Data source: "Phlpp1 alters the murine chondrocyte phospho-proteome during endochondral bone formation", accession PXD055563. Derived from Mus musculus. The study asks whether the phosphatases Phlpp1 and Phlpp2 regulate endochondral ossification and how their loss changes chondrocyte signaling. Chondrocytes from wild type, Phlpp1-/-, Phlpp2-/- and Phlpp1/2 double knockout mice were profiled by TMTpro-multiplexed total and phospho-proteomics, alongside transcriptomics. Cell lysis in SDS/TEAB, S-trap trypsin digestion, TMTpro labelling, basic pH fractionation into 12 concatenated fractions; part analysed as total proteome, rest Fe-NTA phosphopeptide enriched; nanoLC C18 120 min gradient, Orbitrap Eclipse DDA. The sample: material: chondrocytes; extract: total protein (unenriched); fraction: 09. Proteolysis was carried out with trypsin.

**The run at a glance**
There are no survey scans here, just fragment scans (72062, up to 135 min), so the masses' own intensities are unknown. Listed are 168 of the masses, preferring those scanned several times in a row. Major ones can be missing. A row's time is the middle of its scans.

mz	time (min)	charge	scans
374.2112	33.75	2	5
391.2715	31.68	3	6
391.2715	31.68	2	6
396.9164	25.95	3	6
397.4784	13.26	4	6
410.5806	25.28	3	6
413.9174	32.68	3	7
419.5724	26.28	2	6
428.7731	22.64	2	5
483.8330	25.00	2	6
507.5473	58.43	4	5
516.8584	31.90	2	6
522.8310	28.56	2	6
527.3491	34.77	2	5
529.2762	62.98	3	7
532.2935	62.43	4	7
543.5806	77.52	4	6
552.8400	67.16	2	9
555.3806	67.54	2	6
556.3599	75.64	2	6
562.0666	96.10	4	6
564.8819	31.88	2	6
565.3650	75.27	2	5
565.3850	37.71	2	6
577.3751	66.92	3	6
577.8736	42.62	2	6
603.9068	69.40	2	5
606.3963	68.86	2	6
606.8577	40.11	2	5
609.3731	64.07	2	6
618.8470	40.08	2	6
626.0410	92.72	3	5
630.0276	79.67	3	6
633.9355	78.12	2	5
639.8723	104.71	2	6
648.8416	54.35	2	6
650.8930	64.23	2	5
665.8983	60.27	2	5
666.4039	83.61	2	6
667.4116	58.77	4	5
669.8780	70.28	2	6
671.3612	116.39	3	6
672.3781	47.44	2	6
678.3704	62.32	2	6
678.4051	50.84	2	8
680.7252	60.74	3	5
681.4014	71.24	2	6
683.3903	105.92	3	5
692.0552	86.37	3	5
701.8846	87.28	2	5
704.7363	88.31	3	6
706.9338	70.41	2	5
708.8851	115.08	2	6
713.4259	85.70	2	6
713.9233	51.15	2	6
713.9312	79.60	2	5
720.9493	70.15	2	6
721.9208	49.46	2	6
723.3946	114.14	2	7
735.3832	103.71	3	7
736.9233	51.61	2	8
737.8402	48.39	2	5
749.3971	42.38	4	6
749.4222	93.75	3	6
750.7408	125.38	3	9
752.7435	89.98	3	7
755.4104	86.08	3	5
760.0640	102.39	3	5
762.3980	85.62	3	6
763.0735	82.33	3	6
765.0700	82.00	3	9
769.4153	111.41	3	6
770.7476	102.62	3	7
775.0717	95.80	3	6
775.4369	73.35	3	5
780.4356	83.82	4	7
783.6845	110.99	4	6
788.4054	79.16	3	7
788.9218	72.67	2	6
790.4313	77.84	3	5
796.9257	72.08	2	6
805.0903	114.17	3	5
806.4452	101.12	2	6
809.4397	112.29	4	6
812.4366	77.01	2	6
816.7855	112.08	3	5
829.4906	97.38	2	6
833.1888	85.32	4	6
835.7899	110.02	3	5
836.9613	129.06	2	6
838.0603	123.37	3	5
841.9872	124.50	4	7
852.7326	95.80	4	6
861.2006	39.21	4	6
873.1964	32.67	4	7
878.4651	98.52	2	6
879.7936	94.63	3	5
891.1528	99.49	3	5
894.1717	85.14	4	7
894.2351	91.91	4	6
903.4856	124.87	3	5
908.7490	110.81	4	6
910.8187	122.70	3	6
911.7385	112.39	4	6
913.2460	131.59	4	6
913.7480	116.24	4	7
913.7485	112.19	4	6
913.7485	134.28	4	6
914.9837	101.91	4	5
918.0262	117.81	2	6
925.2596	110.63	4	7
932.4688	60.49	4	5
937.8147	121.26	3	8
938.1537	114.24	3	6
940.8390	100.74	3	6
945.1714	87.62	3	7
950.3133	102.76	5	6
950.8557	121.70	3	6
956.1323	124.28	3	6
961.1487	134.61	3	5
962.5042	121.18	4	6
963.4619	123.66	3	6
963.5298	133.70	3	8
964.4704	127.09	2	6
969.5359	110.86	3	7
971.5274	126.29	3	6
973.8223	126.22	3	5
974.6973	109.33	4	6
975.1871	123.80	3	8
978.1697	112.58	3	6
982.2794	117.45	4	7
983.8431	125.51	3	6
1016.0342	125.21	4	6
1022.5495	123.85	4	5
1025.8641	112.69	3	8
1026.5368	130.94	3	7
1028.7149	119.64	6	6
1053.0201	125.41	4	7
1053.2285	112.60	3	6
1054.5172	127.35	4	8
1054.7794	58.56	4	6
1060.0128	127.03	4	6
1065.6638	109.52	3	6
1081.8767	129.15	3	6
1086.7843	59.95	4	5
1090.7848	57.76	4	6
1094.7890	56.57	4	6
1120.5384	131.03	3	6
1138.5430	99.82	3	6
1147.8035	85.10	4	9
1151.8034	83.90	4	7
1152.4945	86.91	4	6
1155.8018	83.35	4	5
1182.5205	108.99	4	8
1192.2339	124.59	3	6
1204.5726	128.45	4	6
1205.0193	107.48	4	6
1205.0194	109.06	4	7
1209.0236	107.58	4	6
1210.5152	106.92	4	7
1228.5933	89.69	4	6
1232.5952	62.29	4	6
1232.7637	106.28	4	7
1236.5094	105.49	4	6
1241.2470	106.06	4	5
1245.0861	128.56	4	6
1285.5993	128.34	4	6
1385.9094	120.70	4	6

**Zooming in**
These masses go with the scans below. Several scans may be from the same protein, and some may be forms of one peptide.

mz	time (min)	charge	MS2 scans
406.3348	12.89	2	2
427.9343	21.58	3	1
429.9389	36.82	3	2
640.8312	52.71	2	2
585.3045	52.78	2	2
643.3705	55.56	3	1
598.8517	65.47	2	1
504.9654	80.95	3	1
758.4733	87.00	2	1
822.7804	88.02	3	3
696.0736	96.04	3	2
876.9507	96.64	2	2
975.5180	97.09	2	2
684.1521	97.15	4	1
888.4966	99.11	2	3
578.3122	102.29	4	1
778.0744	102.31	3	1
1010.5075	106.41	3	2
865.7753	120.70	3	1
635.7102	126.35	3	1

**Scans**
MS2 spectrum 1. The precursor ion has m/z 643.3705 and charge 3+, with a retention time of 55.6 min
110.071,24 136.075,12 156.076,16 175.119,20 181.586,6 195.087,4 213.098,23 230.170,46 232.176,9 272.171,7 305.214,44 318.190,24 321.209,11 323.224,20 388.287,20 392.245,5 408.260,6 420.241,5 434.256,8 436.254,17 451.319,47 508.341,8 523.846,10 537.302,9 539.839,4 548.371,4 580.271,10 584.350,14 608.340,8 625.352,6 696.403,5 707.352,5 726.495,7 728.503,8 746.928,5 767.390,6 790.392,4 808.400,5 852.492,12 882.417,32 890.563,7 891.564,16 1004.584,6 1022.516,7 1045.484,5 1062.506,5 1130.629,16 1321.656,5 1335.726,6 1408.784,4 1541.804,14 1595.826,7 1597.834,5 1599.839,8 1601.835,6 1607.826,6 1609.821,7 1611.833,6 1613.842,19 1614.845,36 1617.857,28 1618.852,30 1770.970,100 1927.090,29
Peaks accounted for:
y_1 +K(+304.21) 451.319
y_3^2+ +YK(+304.21) 523.846
y_6^2+ +TED 696.403
y_7^2+ +T 746.928
b_1 +(+304.21)-M 436.254
b_2 +T 537.302
b_4 +TE 767.390
b_5 +D 882.417
b_6 +Y 1045.484
a_1 408.260
immonium Y 136.075
cleaved tag 305.214
Leading candidate: (+304.21)-MTTEDYK(+304.21)K(+304.21), probability 99%

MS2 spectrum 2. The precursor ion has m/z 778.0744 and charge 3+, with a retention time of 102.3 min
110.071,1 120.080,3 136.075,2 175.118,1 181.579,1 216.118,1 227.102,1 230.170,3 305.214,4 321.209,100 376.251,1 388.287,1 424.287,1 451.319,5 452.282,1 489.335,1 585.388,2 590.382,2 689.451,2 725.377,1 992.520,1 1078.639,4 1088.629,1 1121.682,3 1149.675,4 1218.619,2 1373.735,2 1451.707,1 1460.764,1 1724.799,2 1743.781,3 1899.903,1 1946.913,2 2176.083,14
Peaks accounted for:
y_1 +K(+304.21) 451.319
y_9 1373.735
y_10 +S 1460.764
b_1 +(+304.21)-F 452.282
b_4 +GSE 725.377
a_1 424.287
immonium F 120.080
cleaved tag 305.214
Leading candidate: (+304.21)-FGSEFSPELQASFQK(+304.21) plus a sodium ion in place of a proton (+21.982 Da), site not determined, probability 40%

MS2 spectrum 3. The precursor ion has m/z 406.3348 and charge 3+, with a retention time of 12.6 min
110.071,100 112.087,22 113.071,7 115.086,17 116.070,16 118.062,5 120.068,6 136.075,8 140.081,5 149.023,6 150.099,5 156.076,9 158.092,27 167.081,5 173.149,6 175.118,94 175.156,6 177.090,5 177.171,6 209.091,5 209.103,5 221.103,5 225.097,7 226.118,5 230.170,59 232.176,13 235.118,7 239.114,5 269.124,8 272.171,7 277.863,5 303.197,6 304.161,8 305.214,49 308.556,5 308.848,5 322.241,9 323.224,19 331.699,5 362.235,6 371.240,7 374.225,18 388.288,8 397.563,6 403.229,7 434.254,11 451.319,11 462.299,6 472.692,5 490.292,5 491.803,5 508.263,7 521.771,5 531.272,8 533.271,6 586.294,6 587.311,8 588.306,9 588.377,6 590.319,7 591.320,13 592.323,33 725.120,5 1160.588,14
Peaks accounted for: nothing assigned
Leading candidate: unidentified

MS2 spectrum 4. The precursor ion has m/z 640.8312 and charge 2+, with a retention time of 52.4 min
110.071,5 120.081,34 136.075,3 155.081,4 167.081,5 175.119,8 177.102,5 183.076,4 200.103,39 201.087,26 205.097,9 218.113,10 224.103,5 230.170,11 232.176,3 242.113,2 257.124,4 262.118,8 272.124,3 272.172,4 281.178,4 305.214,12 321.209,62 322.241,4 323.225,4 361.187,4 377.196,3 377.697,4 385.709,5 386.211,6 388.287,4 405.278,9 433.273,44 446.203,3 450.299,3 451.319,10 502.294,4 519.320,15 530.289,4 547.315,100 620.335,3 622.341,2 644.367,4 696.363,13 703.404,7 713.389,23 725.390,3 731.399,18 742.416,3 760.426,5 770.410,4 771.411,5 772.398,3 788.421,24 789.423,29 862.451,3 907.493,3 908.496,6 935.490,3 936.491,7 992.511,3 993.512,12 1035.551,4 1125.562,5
Peaks accounted for:
y_2 +QA 218.113
b_1 +(+304.21)-Q 433.273
b_2 +N 547.315
b_3 +P 644.367
b_4 +S 731.399
b_5 +G 788.421
b_6 +F 935.490
b_7 +G 992.511
y_2-18 200.103
y_2-17 201.087
y_3-17 272.124
b_2-17 530.289
b_4-18 713.389
b_5-18 770.410
a_1 405.278
a_2 519.320
a_4 703.404
a_5 760.426
a_6 907.493
int(GF-28) 177.102
int(GF) 205.097
int(PSG-18) 224.103
int(PSG) 242.113
int(GAQ) 257.124
int(GFG) 262.118
int(PSGFG) 446.203
immonium F 120.081
cleaved tag 305.214
Leading candidate: (+304.21)-QNPSGFGAQA, probability 99%

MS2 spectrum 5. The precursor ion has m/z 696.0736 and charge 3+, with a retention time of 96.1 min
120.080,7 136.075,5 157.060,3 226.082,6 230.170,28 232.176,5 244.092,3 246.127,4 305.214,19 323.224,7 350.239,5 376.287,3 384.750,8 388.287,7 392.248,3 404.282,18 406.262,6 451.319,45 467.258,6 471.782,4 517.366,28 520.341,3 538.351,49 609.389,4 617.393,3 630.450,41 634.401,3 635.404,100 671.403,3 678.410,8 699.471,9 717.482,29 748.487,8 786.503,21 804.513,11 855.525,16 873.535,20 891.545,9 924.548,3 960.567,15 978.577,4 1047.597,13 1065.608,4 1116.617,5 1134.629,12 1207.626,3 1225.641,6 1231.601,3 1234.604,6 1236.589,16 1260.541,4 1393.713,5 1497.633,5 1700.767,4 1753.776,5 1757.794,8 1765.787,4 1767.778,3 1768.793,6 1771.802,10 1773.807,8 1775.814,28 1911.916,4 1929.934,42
Peaks accounted for:
y_1 +K(+304.21) 451.319
y_2 +S 538.351
y_3 +P 635.404
y_4 +L 748.487
b_1 +(+304.21)-V 404.282
b_2 +I 517.366
b_3 +L 630.450
b_4 +S 717.482
b_5 +S 804.513
b_6 +S 891.545
b_7 +S 978.577
b_8 +S 1065.608
b_9 +C(+57.02) 1225.641
y_2-18 520.341
y_3-18 617.393
b_4-18 699.471
b_5-18 786.503
b_6-18 873.535
b_7-18 960.567
b_8-18 1047.597
b_9-18 1207.626
a_1 376.287
cleaved tag 305.214
Leading candidate: (+304.21)-VILSSSSSC(+57.02)LLPSK(+304.21), probability 99%

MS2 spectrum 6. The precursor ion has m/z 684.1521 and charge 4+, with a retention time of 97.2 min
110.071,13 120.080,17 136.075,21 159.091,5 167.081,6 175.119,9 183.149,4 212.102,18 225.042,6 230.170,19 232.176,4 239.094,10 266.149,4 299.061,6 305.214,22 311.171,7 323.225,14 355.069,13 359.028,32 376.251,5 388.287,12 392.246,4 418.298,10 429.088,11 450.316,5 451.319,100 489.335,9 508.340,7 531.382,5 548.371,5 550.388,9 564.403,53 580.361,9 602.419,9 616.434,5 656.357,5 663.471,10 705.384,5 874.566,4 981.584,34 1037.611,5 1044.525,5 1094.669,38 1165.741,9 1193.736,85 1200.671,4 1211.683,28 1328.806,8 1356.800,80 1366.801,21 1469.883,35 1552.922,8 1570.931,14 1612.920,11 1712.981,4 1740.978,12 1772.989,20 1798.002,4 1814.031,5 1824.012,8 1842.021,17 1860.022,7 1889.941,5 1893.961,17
Peaks accounted for:
y_1 +K(+304.21) 451.319
y_2 +L 564.403
y_3 +V 663.471
y_5 +PN 874.566
b_3 +(+304.21)-K(+304.21)ED 981.584
b_4 +L 1094.669
b_5 +V 1193.736
b_6 +Y 1356.800
b_7 +L 1469.883
b_8 +T 1570.931
b_10 +SD 1772.989
b_11 +S 1860.022
b_8-18 1552.922
b_11-18 1842.021
a_5 1165.741
a_6 1328.806
int(PN) 212.102
int(PNV) 311.171
immonium Y 136.075
cleaved tag 305.214
Leading candidate: (+304.21)-K(+304.21)EDLVYLTSDSPNVLK(+304.21), probability 99%

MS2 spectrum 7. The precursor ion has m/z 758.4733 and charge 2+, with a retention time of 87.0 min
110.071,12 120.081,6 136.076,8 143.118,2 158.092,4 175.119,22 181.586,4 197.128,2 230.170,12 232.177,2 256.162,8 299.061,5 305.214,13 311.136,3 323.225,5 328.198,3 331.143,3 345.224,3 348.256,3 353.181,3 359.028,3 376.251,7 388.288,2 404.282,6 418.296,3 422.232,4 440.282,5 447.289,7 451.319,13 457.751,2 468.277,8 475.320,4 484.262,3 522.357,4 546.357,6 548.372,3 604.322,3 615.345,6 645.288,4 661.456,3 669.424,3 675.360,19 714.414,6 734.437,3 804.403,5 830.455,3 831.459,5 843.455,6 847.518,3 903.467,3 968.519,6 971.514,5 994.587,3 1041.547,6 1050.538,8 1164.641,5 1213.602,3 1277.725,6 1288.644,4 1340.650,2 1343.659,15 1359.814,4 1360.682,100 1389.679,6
Peaks accounted for:
y_1 +K(+304.21) 451.319
y_2 +A 522.357
y_3 +F 669.424
b_1 +(+304.21)-A 376.251
b_2 +A 447.289
b_3 +V 546.357
b_5 +TS 734.437
b_6 +L 847.518
b_7 +F 994.587
a_1 348.256
immonium F 120.081
cleaved tag 305.214
Leading candidate: (+304.21)-AAVTSLFAK(+304.21), probability 90%
Probably mixed in: (+304.21)-YFVEAGAMAVR/2 at m/z 759.41, with y_1 175.119, y_3 345.224, y_6 604.322, b_2 615.345, y_7 675.360, b_3 714.414, y_8 804.403, b_4 843.455, y_9 903.467, b_6 971.514, y_10 1050.538

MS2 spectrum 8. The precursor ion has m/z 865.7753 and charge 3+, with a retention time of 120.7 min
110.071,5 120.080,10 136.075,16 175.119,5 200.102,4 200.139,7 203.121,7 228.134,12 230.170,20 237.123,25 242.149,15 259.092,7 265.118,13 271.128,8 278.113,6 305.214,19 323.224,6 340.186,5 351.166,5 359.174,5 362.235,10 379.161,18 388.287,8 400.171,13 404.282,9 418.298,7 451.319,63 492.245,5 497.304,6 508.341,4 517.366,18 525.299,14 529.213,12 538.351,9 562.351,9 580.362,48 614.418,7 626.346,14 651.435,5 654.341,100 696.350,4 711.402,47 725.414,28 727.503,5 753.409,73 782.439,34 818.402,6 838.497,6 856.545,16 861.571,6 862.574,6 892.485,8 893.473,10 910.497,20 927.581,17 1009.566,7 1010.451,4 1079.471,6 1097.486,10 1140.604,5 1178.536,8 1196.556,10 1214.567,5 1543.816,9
Peaks accounted for:
y_1 +K(+304.21) 451.319
y_2 +E 580.362
y_3 +M 711.402
y_4 +A 782.439
y_5 +Q 910.497
y_6 +V 1009.566
y_7 +M 1140.604
b_2 +TY 265.118
b_3 +N 379.161
b_4 +L 492.245
b_12 1214.567
y_2-18 562.351
y_5-18 892.485
y_5-17 893.473
b_10-18 1010.451
b_11-18 1097.486
b_12-18 1196.556
a_2 237.123
a_3 351.166
int(QMV) 359.174
immonium Y 136.075
cleaved tag 305.214
Leading candidate: TYNLGTGTGYSVLQMVQAMEK(+304.21), probability 99%

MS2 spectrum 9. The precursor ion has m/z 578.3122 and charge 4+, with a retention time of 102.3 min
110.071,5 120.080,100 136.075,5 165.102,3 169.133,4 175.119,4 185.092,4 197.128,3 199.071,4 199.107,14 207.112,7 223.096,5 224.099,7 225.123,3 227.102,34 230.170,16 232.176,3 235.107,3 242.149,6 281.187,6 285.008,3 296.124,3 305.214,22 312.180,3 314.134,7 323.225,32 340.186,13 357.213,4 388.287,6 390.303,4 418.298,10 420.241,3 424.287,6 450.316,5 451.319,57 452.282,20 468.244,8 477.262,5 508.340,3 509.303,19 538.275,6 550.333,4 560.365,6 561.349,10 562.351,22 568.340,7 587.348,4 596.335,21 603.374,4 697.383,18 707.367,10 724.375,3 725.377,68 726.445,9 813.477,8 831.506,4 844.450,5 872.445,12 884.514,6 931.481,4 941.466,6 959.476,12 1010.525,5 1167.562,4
Peaks accounted for:
y_1 +K(+304.21) 451.319
y_3 +FQ 726.445
y_4 +S 813.477
y_5 +A 884.514
b_1 +(+304.21)-F 452.282
b_2 +G 509.303
b_3 +S 596.335
b_4 +E 725.377
b_5 +F 872.445
b_6 +S 959.476
y_2-17 562.351
b_4-18 707.367
b_6-18 941.466
b_8-18 1167.562
a_1 424.287
a_3 568.340
a_4 697.383
a_5 844.450
a_6 931.481
int(SP) 185.092
int(PE-28) 199.107
int(FS-28) 207.112
int(PE) 227.102
int(FS) 235.107
int(LQ) 242.149
int(SPE-18) 296.124
int(SPE) 314.134
int(PEL) 340.186
int(PELQ) 468.244
immonium F 120.080
cleaved tag 305.214
Leading candidate: (+304.21)-FGSEFSPELQASFQK(+304.21), probability 99%

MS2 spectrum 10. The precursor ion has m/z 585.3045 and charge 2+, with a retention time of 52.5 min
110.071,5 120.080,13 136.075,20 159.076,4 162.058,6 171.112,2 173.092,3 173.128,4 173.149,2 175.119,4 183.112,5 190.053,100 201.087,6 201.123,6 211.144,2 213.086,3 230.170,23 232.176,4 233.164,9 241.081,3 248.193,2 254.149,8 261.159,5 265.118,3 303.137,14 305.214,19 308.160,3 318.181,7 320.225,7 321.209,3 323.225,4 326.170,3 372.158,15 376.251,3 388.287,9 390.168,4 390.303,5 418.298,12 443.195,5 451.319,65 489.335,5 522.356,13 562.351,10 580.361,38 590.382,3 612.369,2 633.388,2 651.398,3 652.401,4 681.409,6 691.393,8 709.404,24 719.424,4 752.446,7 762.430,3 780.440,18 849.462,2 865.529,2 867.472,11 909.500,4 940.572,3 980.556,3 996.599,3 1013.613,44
Peaks accounted for:
y_1 +K(+304.21) 451.319
y_2 +E 580.361
y_3 +E 709.404
y_4 +A 780.440
y_5 +S 867.472
y_6 +L 980.556
b_1 +(+42.01)-M(+15.99) 190.053
b_2 +L 303.137
b_3 +S 390.168
y_2-18 562.351
y_3-18 691.393
y_4-18 762.430
y_5-18 849.462
b_3-64 326.170
b_3-18 372.158
b_4-18 443.195
a_1 162.058
int(SA) 159.076
int(AE-28) 173.092
int(LS-28) 173.128
int(LS-18) 183.112
int(AE) 201.087
int(LS) 201.123
cleaved tag 305.214
Leading candidate: (+42.01)-M(+15.99)LSAEEK(+304.21), probability 99%

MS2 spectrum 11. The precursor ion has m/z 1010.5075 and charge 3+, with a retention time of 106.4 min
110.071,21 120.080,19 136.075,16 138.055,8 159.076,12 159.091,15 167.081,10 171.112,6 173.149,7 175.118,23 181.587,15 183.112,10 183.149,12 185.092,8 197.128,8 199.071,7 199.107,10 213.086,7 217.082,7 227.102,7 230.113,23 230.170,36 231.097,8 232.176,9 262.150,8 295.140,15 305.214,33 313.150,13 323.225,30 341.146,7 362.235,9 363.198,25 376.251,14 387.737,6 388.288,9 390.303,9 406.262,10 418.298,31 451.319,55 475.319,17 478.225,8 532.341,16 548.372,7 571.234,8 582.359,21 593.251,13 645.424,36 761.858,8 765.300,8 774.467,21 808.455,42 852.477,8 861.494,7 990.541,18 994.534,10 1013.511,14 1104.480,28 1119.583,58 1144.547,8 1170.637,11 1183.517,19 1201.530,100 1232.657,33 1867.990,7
Peaks accounted for:
y_1 +K(+304.21) 451.319
y_2 +M 582.359
y_4 +PE 808.455
y_5 +W 994.534
b_1 +(+304.21)-G 362.235
b_2 +L 475.319
b_3 +G 532.341
b_4 +L 645.424
b_5 +E 774.467
b_6 +S 861.494
b_7 +E 990.541
b_8 +E 1119.583
b_9 +L 1232.657
int(PSQ-18) 295.140
int(PSQ) 313.150
immonium W 159.091
cleaved tag 305.214
Leading candidate: (+304.21)-GLGLESEELPSQMSSADWPEMK(+304.21), probability 99%

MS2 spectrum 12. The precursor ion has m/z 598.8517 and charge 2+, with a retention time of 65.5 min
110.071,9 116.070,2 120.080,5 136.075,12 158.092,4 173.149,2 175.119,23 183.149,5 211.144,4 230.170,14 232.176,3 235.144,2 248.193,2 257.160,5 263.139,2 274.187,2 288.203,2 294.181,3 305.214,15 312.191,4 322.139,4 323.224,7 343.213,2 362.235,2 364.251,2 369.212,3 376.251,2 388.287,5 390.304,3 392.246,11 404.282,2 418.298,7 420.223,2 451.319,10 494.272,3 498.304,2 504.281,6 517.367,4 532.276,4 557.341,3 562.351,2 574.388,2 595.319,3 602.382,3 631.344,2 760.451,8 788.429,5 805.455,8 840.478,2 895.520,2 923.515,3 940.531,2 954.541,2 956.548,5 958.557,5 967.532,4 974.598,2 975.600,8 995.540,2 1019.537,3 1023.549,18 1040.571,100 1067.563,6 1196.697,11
Peaks accounted for:
y_1 +R 175.119
y_2 +V 274.187
y_4 +GY 494.272
y_5 +T 595.319
y_7 +PL 805.455
b_1 +(+304.21)-S 392.246
b_3 +PL 602.382
b_5 +TG 760.451
b_6 +Y 923.515
y_1-17 158.092
y_2-17 257.160
y_3-17 420.223
y_7-17 788.429
a_1 364.251
a_3 574.388
a_6 895.520
precursor 1196.697
int(PLT-18) 294.181
int(PLT) 312.191
int(TGY) 322.139
int(PLTG) 369.212
int(PLTGY) 532.276
int(PLTGYV) 631.344
immonium Y 136.075
cleaved tag 305.214
Leading candidate: (+304.21)-SPLTGYVR, probability 99%

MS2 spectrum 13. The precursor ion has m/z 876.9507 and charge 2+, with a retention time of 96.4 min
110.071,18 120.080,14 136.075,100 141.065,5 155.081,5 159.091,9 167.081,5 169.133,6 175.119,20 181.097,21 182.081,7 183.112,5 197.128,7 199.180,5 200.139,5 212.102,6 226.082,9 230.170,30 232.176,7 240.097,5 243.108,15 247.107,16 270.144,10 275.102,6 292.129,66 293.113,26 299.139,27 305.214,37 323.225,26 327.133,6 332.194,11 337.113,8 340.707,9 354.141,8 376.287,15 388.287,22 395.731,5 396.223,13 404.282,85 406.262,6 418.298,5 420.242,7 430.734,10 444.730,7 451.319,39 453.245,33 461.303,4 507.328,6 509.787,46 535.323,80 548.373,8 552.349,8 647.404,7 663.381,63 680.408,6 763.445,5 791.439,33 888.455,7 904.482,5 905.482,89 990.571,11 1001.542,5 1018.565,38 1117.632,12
Peaks accounted for: nothing assigned
Leading candidate: unidentified

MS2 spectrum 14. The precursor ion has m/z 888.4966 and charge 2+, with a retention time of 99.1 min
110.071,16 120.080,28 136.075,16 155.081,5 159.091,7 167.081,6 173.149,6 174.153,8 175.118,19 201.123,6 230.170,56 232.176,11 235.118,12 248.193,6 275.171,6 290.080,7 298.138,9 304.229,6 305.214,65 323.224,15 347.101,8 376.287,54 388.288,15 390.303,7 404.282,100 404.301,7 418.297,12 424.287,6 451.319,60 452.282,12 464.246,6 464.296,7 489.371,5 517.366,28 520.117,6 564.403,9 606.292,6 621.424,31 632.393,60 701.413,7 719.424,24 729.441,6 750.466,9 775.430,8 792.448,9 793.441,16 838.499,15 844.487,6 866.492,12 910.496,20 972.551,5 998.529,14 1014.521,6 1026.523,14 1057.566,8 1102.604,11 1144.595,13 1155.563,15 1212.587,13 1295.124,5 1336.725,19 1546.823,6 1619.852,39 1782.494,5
Peaks accounted for:
y_1 +K(+304.21) 451.319
y_2 +L 564.403
y_3 +G 621.424
y_4 +E 750.466
y_5 +C(+57.02) 910.496
y_6 +F 1057.566
y_7 +S 1144.595
b_1 +(+304.21)-V 404.282
b_2 +L 517.366
b_3 +D 632.393
b_4 +S 719.424
b_5 +F 866.492
b_6 +C(+57.02) 1026.523
b_7 +E 1155.563
b_8 +G 1212.587
b_4-18 701.413
a_1 376.287
a_2 489.371
a_5 838.499
a_6 998.529
int(C(+57.02)E) 290.080
int(C(+57.02)EG) 347.101
immonium F 120.080
cleaved tag 305.214
Leading candidate: (+304.21)-VLDSFC(+57.02)EGLK(+304.21), probability 99%

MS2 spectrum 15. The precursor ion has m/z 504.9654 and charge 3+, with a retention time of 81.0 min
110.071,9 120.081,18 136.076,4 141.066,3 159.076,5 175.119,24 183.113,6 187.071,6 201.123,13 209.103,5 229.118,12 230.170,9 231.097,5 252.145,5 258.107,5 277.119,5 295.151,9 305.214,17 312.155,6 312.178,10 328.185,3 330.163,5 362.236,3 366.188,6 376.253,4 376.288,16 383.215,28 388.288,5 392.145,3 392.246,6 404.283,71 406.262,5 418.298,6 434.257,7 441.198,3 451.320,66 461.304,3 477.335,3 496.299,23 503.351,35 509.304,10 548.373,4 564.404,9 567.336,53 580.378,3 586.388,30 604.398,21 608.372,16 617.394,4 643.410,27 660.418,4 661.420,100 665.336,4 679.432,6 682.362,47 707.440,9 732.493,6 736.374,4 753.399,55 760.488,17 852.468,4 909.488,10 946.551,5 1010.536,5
Peaks accounted for:
y_1 +R 175.119
y_2 +H 312.178
y_3 +A 383.215
y_4 +L 496.299
y_5 +A 567.336
y_6 +N(+0.98) 682.362
y_7 +A 753.399
y_8 +V 852.468
y_9 +G 909.488
y_10 +T 1010.536
b_1 +(+304.21)-V 404.283
b_2 +V 503.351
b_3 +T 604.398
b_4 +G 661.420
b_5 +V 760.488
b_7 +AN(+0.98) 946.551
y_2-17 295.151
y_3-17 366.188
y_6-17 665.336
y_7-17 736.374
b_3-18 586.388
b_4-18 643.410
a_1 376.288
a_5 732.493
int(TG-18) 141.066
int(TG) 159.076
int(VT-18) 183.113
int(AN(+0.98)) 187.071
int(VT) 201.123
int(AH) 209.103
int(AN(+0.98)A) 258.107
immonium H 110.071
cleaved tag 305.214
Leading candidate: (+304.21)-VVTGVAN(+0.98)ALAHR, probability 99%

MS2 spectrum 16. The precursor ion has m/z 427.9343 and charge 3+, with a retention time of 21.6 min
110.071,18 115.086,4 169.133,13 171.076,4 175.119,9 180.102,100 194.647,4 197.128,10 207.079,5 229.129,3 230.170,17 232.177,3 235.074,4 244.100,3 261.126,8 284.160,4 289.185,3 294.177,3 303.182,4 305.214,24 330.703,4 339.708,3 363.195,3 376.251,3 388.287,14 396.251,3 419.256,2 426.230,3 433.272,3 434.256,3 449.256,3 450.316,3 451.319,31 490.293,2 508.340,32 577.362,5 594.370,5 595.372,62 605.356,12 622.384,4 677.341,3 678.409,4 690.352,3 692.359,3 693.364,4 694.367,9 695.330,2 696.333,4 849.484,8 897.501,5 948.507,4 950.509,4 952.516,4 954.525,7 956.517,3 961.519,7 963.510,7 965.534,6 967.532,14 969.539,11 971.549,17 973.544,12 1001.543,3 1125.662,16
Peaks accounted for:
y_1 +K(+304.21) 451.319
y_2 +G 508.340
y_3 +N 622.384
b_1 +(+304.21)-A 376.251
y_3-17 605.356
y_3-17^2+ 303.182
cleaved tag 305.214
Leading candidate: (+304.21)-AARGNGK(+304.21), probability 45%

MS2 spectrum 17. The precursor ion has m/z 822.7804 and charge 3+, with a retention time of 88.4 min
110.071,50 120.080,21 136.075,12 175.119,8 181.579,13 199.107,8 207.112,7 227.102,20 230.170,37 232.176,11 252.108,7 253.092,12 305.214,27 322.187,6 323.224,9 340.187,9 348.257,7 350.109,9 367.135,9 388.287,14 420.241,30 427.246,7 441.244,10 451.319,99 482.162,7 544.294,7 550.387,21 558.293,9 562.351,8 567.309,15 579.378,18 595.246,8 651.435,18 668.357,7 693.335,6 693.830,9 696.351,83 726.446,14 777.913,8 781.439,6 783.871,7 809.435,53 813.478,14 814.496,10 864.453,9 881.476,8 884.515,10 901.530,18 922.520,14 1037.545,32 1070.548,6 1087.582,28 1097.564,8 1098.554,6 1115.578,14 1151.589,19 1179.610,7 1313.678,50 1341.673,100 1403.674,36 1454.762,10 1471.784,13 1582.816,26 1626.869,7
Against scan 9, the neutral mass is about 156.10 Da heavier. Shared peaks include that scan's y_1, y_3, y_4 and y_5. Shifted by that mass: scan 9's b_4 to 881.476 (b_5 here), b_6 to 1115.578 (b_7 here).
Peaks accounted for:
y_1 +K(+304.21) 451.319
y_2 +Q 579.378
y_3 +F 726.446
y_4 +S 813.478
y_5 +A 884.515
b_5 881.476
b_5^2+ 441.244
b_7 +FS 1115.578
b_7^2+ 558.293
b_9 +PE 1341.673
b_10 +L 1454.762
b_11 +Q 1582.816
y_2-17 562.351
b_5-17 864.453
b_7-18 1097.564
b_7-17 1098.554
a_7 1087.582
a_9 1313.678
int(PEL) 340.187
immonium F 120.080
cleaved tag 305.214
Leading candidate: (+304.21)-RFGSEFSPELQASFQK(+304.21), probability 99%
Probably mixed in: (+304.21)-DFEIIDNHDYSYTVK(+304.21)/3 at m/z 823.09, with y_2 550.387, b_2 567.309, y_3 651.435, b_3 696.351, b_4 809.435, y_4 814.496, y_5 901.530, b_5 922.520, b_6 1037.545, b_7 1151.589, b_9 1403.674

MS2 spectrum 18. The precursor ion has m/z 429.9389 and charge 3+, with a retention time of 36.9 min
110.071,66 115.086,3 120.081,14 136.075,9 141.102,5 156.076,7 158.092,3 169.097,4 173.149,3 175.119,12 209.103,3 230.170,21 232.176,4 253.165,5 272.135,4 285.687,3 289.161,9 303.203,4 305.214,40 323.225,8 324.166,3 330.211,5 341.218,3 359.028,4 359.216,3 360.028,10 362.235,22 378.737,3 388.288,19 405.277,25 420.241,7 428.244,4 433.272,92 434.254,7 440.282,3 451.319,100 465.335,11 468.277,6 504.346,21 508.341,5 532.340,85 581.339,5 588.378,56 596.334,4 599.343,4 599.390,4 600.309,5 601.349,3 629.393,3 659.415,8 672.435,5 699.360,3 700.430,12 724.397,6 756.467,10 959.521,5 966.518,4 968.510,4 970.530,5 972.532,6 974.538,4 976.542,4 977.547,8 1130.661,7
Peaks accounted for:
y_1 +K(+304.21) 451.319
y_2 +H 588.378
y_3 +A 659.415
y_3^2+ 330.211
y_4 +P 756.467
y_4^2+ 378.737
b_1 +(+304.21)-G 362.235
b_2 +A 433.272
b_3 +V 532.340
b_4 +P 629.393
b_5 +A 700.430
a_2 405.277
a_3 504.346
a_5 672.435
int(PA-28) 141.102
int(PA) 169.097
int(AH) 209.103
immonium H 110.071
cleaved tag 305.214
Leading candidate: (+304.21)-GAVPAHK(+304.21), probability 99%

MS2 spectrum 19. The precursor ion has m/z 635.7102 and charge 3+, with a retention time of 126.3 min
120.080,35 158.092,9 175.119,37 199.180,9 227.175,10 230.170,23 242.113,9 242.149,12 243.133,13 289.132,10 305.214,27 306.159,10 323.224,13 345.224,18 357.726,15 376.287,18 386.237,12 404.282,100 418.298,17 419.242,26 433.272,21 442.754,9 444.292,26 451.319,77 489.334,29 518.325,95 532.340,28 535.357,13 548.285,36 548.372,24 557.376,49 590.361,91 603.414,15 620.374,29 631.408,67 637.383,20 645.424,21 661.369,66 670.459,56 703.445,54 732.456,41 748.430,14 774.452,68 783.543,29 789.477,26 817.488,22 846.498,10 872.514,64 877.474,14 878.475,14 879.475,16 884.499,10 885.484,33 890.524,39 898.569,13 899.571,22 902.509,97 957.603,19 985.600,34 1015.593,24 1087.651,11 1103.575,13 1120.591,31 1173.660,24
Peaks accounted for:
y_1 +R 175.119
y_2 +M 306.159
y_3 +I 419.242
y_4 +E 548.285
y_5 +L 661.369
y_6 +L 774.452
y_7 +Q 902.509
y_8 +I 1015.593
y_10 +GT 1173.660
b_1 +(+304.21)-V 404.282
b_2 +N 518.325
b_3 +L 631.408
b_4 +T 732.456
b_5 +G 789.477
b_6 +T 890.524
y_1-17 158.092
y_2-17 289.132
y_7-18 884.499
y_7-17 885.484
y_7-18^2+ 442.754
b_6-18 872.514
b_7-18 985.600
a_1 376.287
a_3 603.414
int(LL-28) 199.180
int(LL) 227.175
int(IQ) 242.149
int(LE) 243.133
cleaved tag 305.214
Leading candidate: (+304.21)-VNLTGTIQLLEIMR, probability 99%
Probably mixed in: (+304.21)-VWINTSDIILVGLR/3 at m/z 635.05, with y_3 345.224, y_4 444.292, y_5 557.376, b_2 590.361, y_6 670.459, b_3 703.445, y_7 783.543, b_4 817.488, y_8 898.569, b_7 1120.591

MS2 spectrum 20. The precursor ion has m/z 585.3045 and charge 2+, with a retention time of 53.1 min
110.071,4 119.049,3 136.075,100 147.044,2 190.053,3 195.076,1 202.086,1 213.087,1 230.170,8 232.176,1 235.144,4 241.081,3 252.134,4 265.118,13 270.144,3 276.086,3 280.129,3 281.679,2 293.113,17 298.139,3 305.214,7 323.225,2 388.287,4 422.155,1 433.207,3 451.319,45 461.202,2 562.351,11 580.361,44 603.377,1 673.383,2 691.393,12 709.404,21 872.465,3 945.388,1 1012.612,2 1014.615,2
Same precursor as scan 10. The peaks in common include that scan's b_1, y_1, y_2 and y_3.
Peaks accounted for:
y_1 +K(+304.21) 451.319
y_2 +E 580.361
y_3 +E 709.404
b_1 +(+42.01)-M(+15.99) 190.053
b_4 +LSA 461.202
y_2-18 562.351
y_3-18 691.393
a_4 433.207
cleaved tag 305.214
Leading candidate: (+42.01)-M(+15.99)LSAEEK(+304.21), probability 95%

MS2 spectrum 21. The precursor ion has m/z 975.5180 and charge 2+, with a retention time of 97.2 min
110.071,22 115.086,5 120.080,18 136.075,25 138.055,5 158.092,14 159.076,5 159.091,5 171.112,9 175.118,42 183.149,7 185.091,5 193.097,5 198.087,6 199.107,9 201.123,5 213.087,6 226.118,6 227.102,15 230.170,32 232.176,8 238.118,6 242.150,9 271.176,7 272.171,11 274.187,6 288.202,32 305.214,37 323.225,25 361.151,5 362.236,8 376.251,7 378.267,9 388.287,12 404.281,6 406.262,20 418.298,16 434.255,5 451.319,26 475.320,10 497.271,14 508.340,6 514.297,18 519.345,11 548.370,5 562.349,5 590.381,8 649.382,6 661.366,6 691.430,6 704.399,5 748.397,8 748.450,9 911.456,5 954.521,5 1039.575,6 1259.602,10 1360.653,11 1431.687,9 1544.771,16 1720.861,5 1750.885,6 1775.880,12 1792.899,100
Peaks accounted for:
y_1 +R 175.118
y_2 +L 288.202
y_4 +PE 514.297
y_5 +F 661.366
y_6 +S 748.397
y_7 +Y 911.456
y_10 +GYQ 1259.602
y_11 +T 1360.653
y_12 +A 1431.687
y_13 +L 1544.771
b_1 +(+304.21)-T 406.262
b_2 +L 519.345
b_3 +A 590.381
b_4 +T 691.430
b_5 +G 748.450
b_7 +YQ 1039.575
y_1-17 158.092
y_2-17 271.176
y_4-17 497.271
a_1 378.267
immonium F 120.080
immonium Y 136.075
cleaved tag 305.214
Leading candidate: (+304.21)-TLATGYQYSFPELR, probability 99%

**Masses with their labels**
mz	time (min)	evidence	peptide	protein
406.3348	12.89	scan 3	unlabelled	-
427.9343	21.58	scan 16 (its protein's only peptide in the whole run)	(+304.21)-AARGNGK(+304.21) (only a guess)	Txlna, if the peptide is right (rests on one peptide)
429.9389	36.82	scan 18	(+304.21)-GAVPAHK(+304.21)	Trmt10a
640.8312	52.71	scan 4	(+304.21)-QNPSGFGAQA	Gale
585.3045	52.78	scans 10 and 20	(+42.01)-M(+15.99)LSAEEK(+304.21)	Hemoglobin fetal subunit beta (P02081) of Bos taurus (or a close relative), a contaminant
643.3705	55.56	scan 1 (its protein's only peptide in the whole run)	(+304.21)-MTTEDYK(+304.21)K(+304.21)	Znf185 (rests on one peptide)
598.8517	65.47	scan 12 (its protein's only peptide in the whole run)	(+304.21)-SPLTGYVR	Hmg20a (rests on one peptide)
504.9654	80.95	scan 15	(+304.21)-VVTGVAN(+0.98)ALAHR	Hemoglobin fetal subunit beta (P02081) of Bos taurus (or a close relative), a contaminant
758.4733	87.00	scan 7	(+304.21)-AAVTSLFAK(+304.21)	Hemoglobin fetal subunit beta (P02081) of Bos taurus (or a close relative), a contaminant
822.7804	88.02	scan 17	(+304.21)-RFGSEFSPELQASFQK(+304.21)	Hemoglobin fetal subunit beta (P02081) of Bos taurus (or a close relative), a contaminant
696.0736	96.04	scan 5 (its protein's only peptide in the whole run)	(+304.21)-VILSSSSSC(+57.02)LLPSK(+304.21)	Cryl1 (rests on one peptide)
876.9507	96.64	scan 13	unlabelled	-
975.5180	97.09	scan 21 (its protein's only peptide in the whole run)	(+304.21)-TLATGYQYSFPELR	Sdr39u1 (rests on one peptide)
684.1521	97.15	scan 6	(+304.21)-K(+304.21)EDLVYLTSDSPNVLK(+304.21)	Trmt10a
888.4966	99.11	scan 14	(+304.21)-VLDSFC(+57.02)EGLK(+304.21)	Hemoglobin fetal subunit beta (P02081) of Bos taurus (or a close relative), a contaminant
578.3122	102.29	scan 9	(+304.21)-FGSEFSPELQASFQK(+304.21)	Hemoglobin fetal subunit beta (P02081) of Bos taurus (or a close relative), a contaminant
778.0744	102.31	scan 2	(+304.21)-FGSEFSPELQASFQK(+304.21) with a sodium ion in place of a proton (+21.982 Da) (unlocalised) (only a guess)	Hemoglobin fetal subunit beta (P02081) of Bos taurus (or a close relative), a contaminant, if the peptide is right
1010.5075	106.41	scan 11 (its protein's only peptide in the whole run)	(+304.21)-GLGLESEELPSQMSSADWPEMK(+304.21)	Amacr (rests on one peptide)
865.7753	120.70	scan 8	TYNLGTGTGYSVLQMVQAMEK(+304.21)	Gale
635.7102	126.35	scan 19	(+304.21)-VNLTGTIQLLEIMR	Gale

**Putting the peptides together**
- Scans 4, 8 and 19: 3 peptides of UDP-glucose 4-epimerase (Gale, Q8R059). These scans cover residues 106-119, 265-285 and 338-347 of its 347 residues.
- Scans 6 and 18: 2 peptides of tRNA methyltransferase 10 homolog A (Trmt10a, Q8C1Z8). These scans cover residues 179-194 and 276-282 of its 328 residues.
- Scans 7, 9, 10, 14, 15, 17 and 20: 6 peptides of Hemoglobin fetal subunit beta (P02081, Bos taurus), a common contaminant. These scans cover residues 1-16, 66-75 and 116-143 of its 145 residues. Scan 2 may belong here too.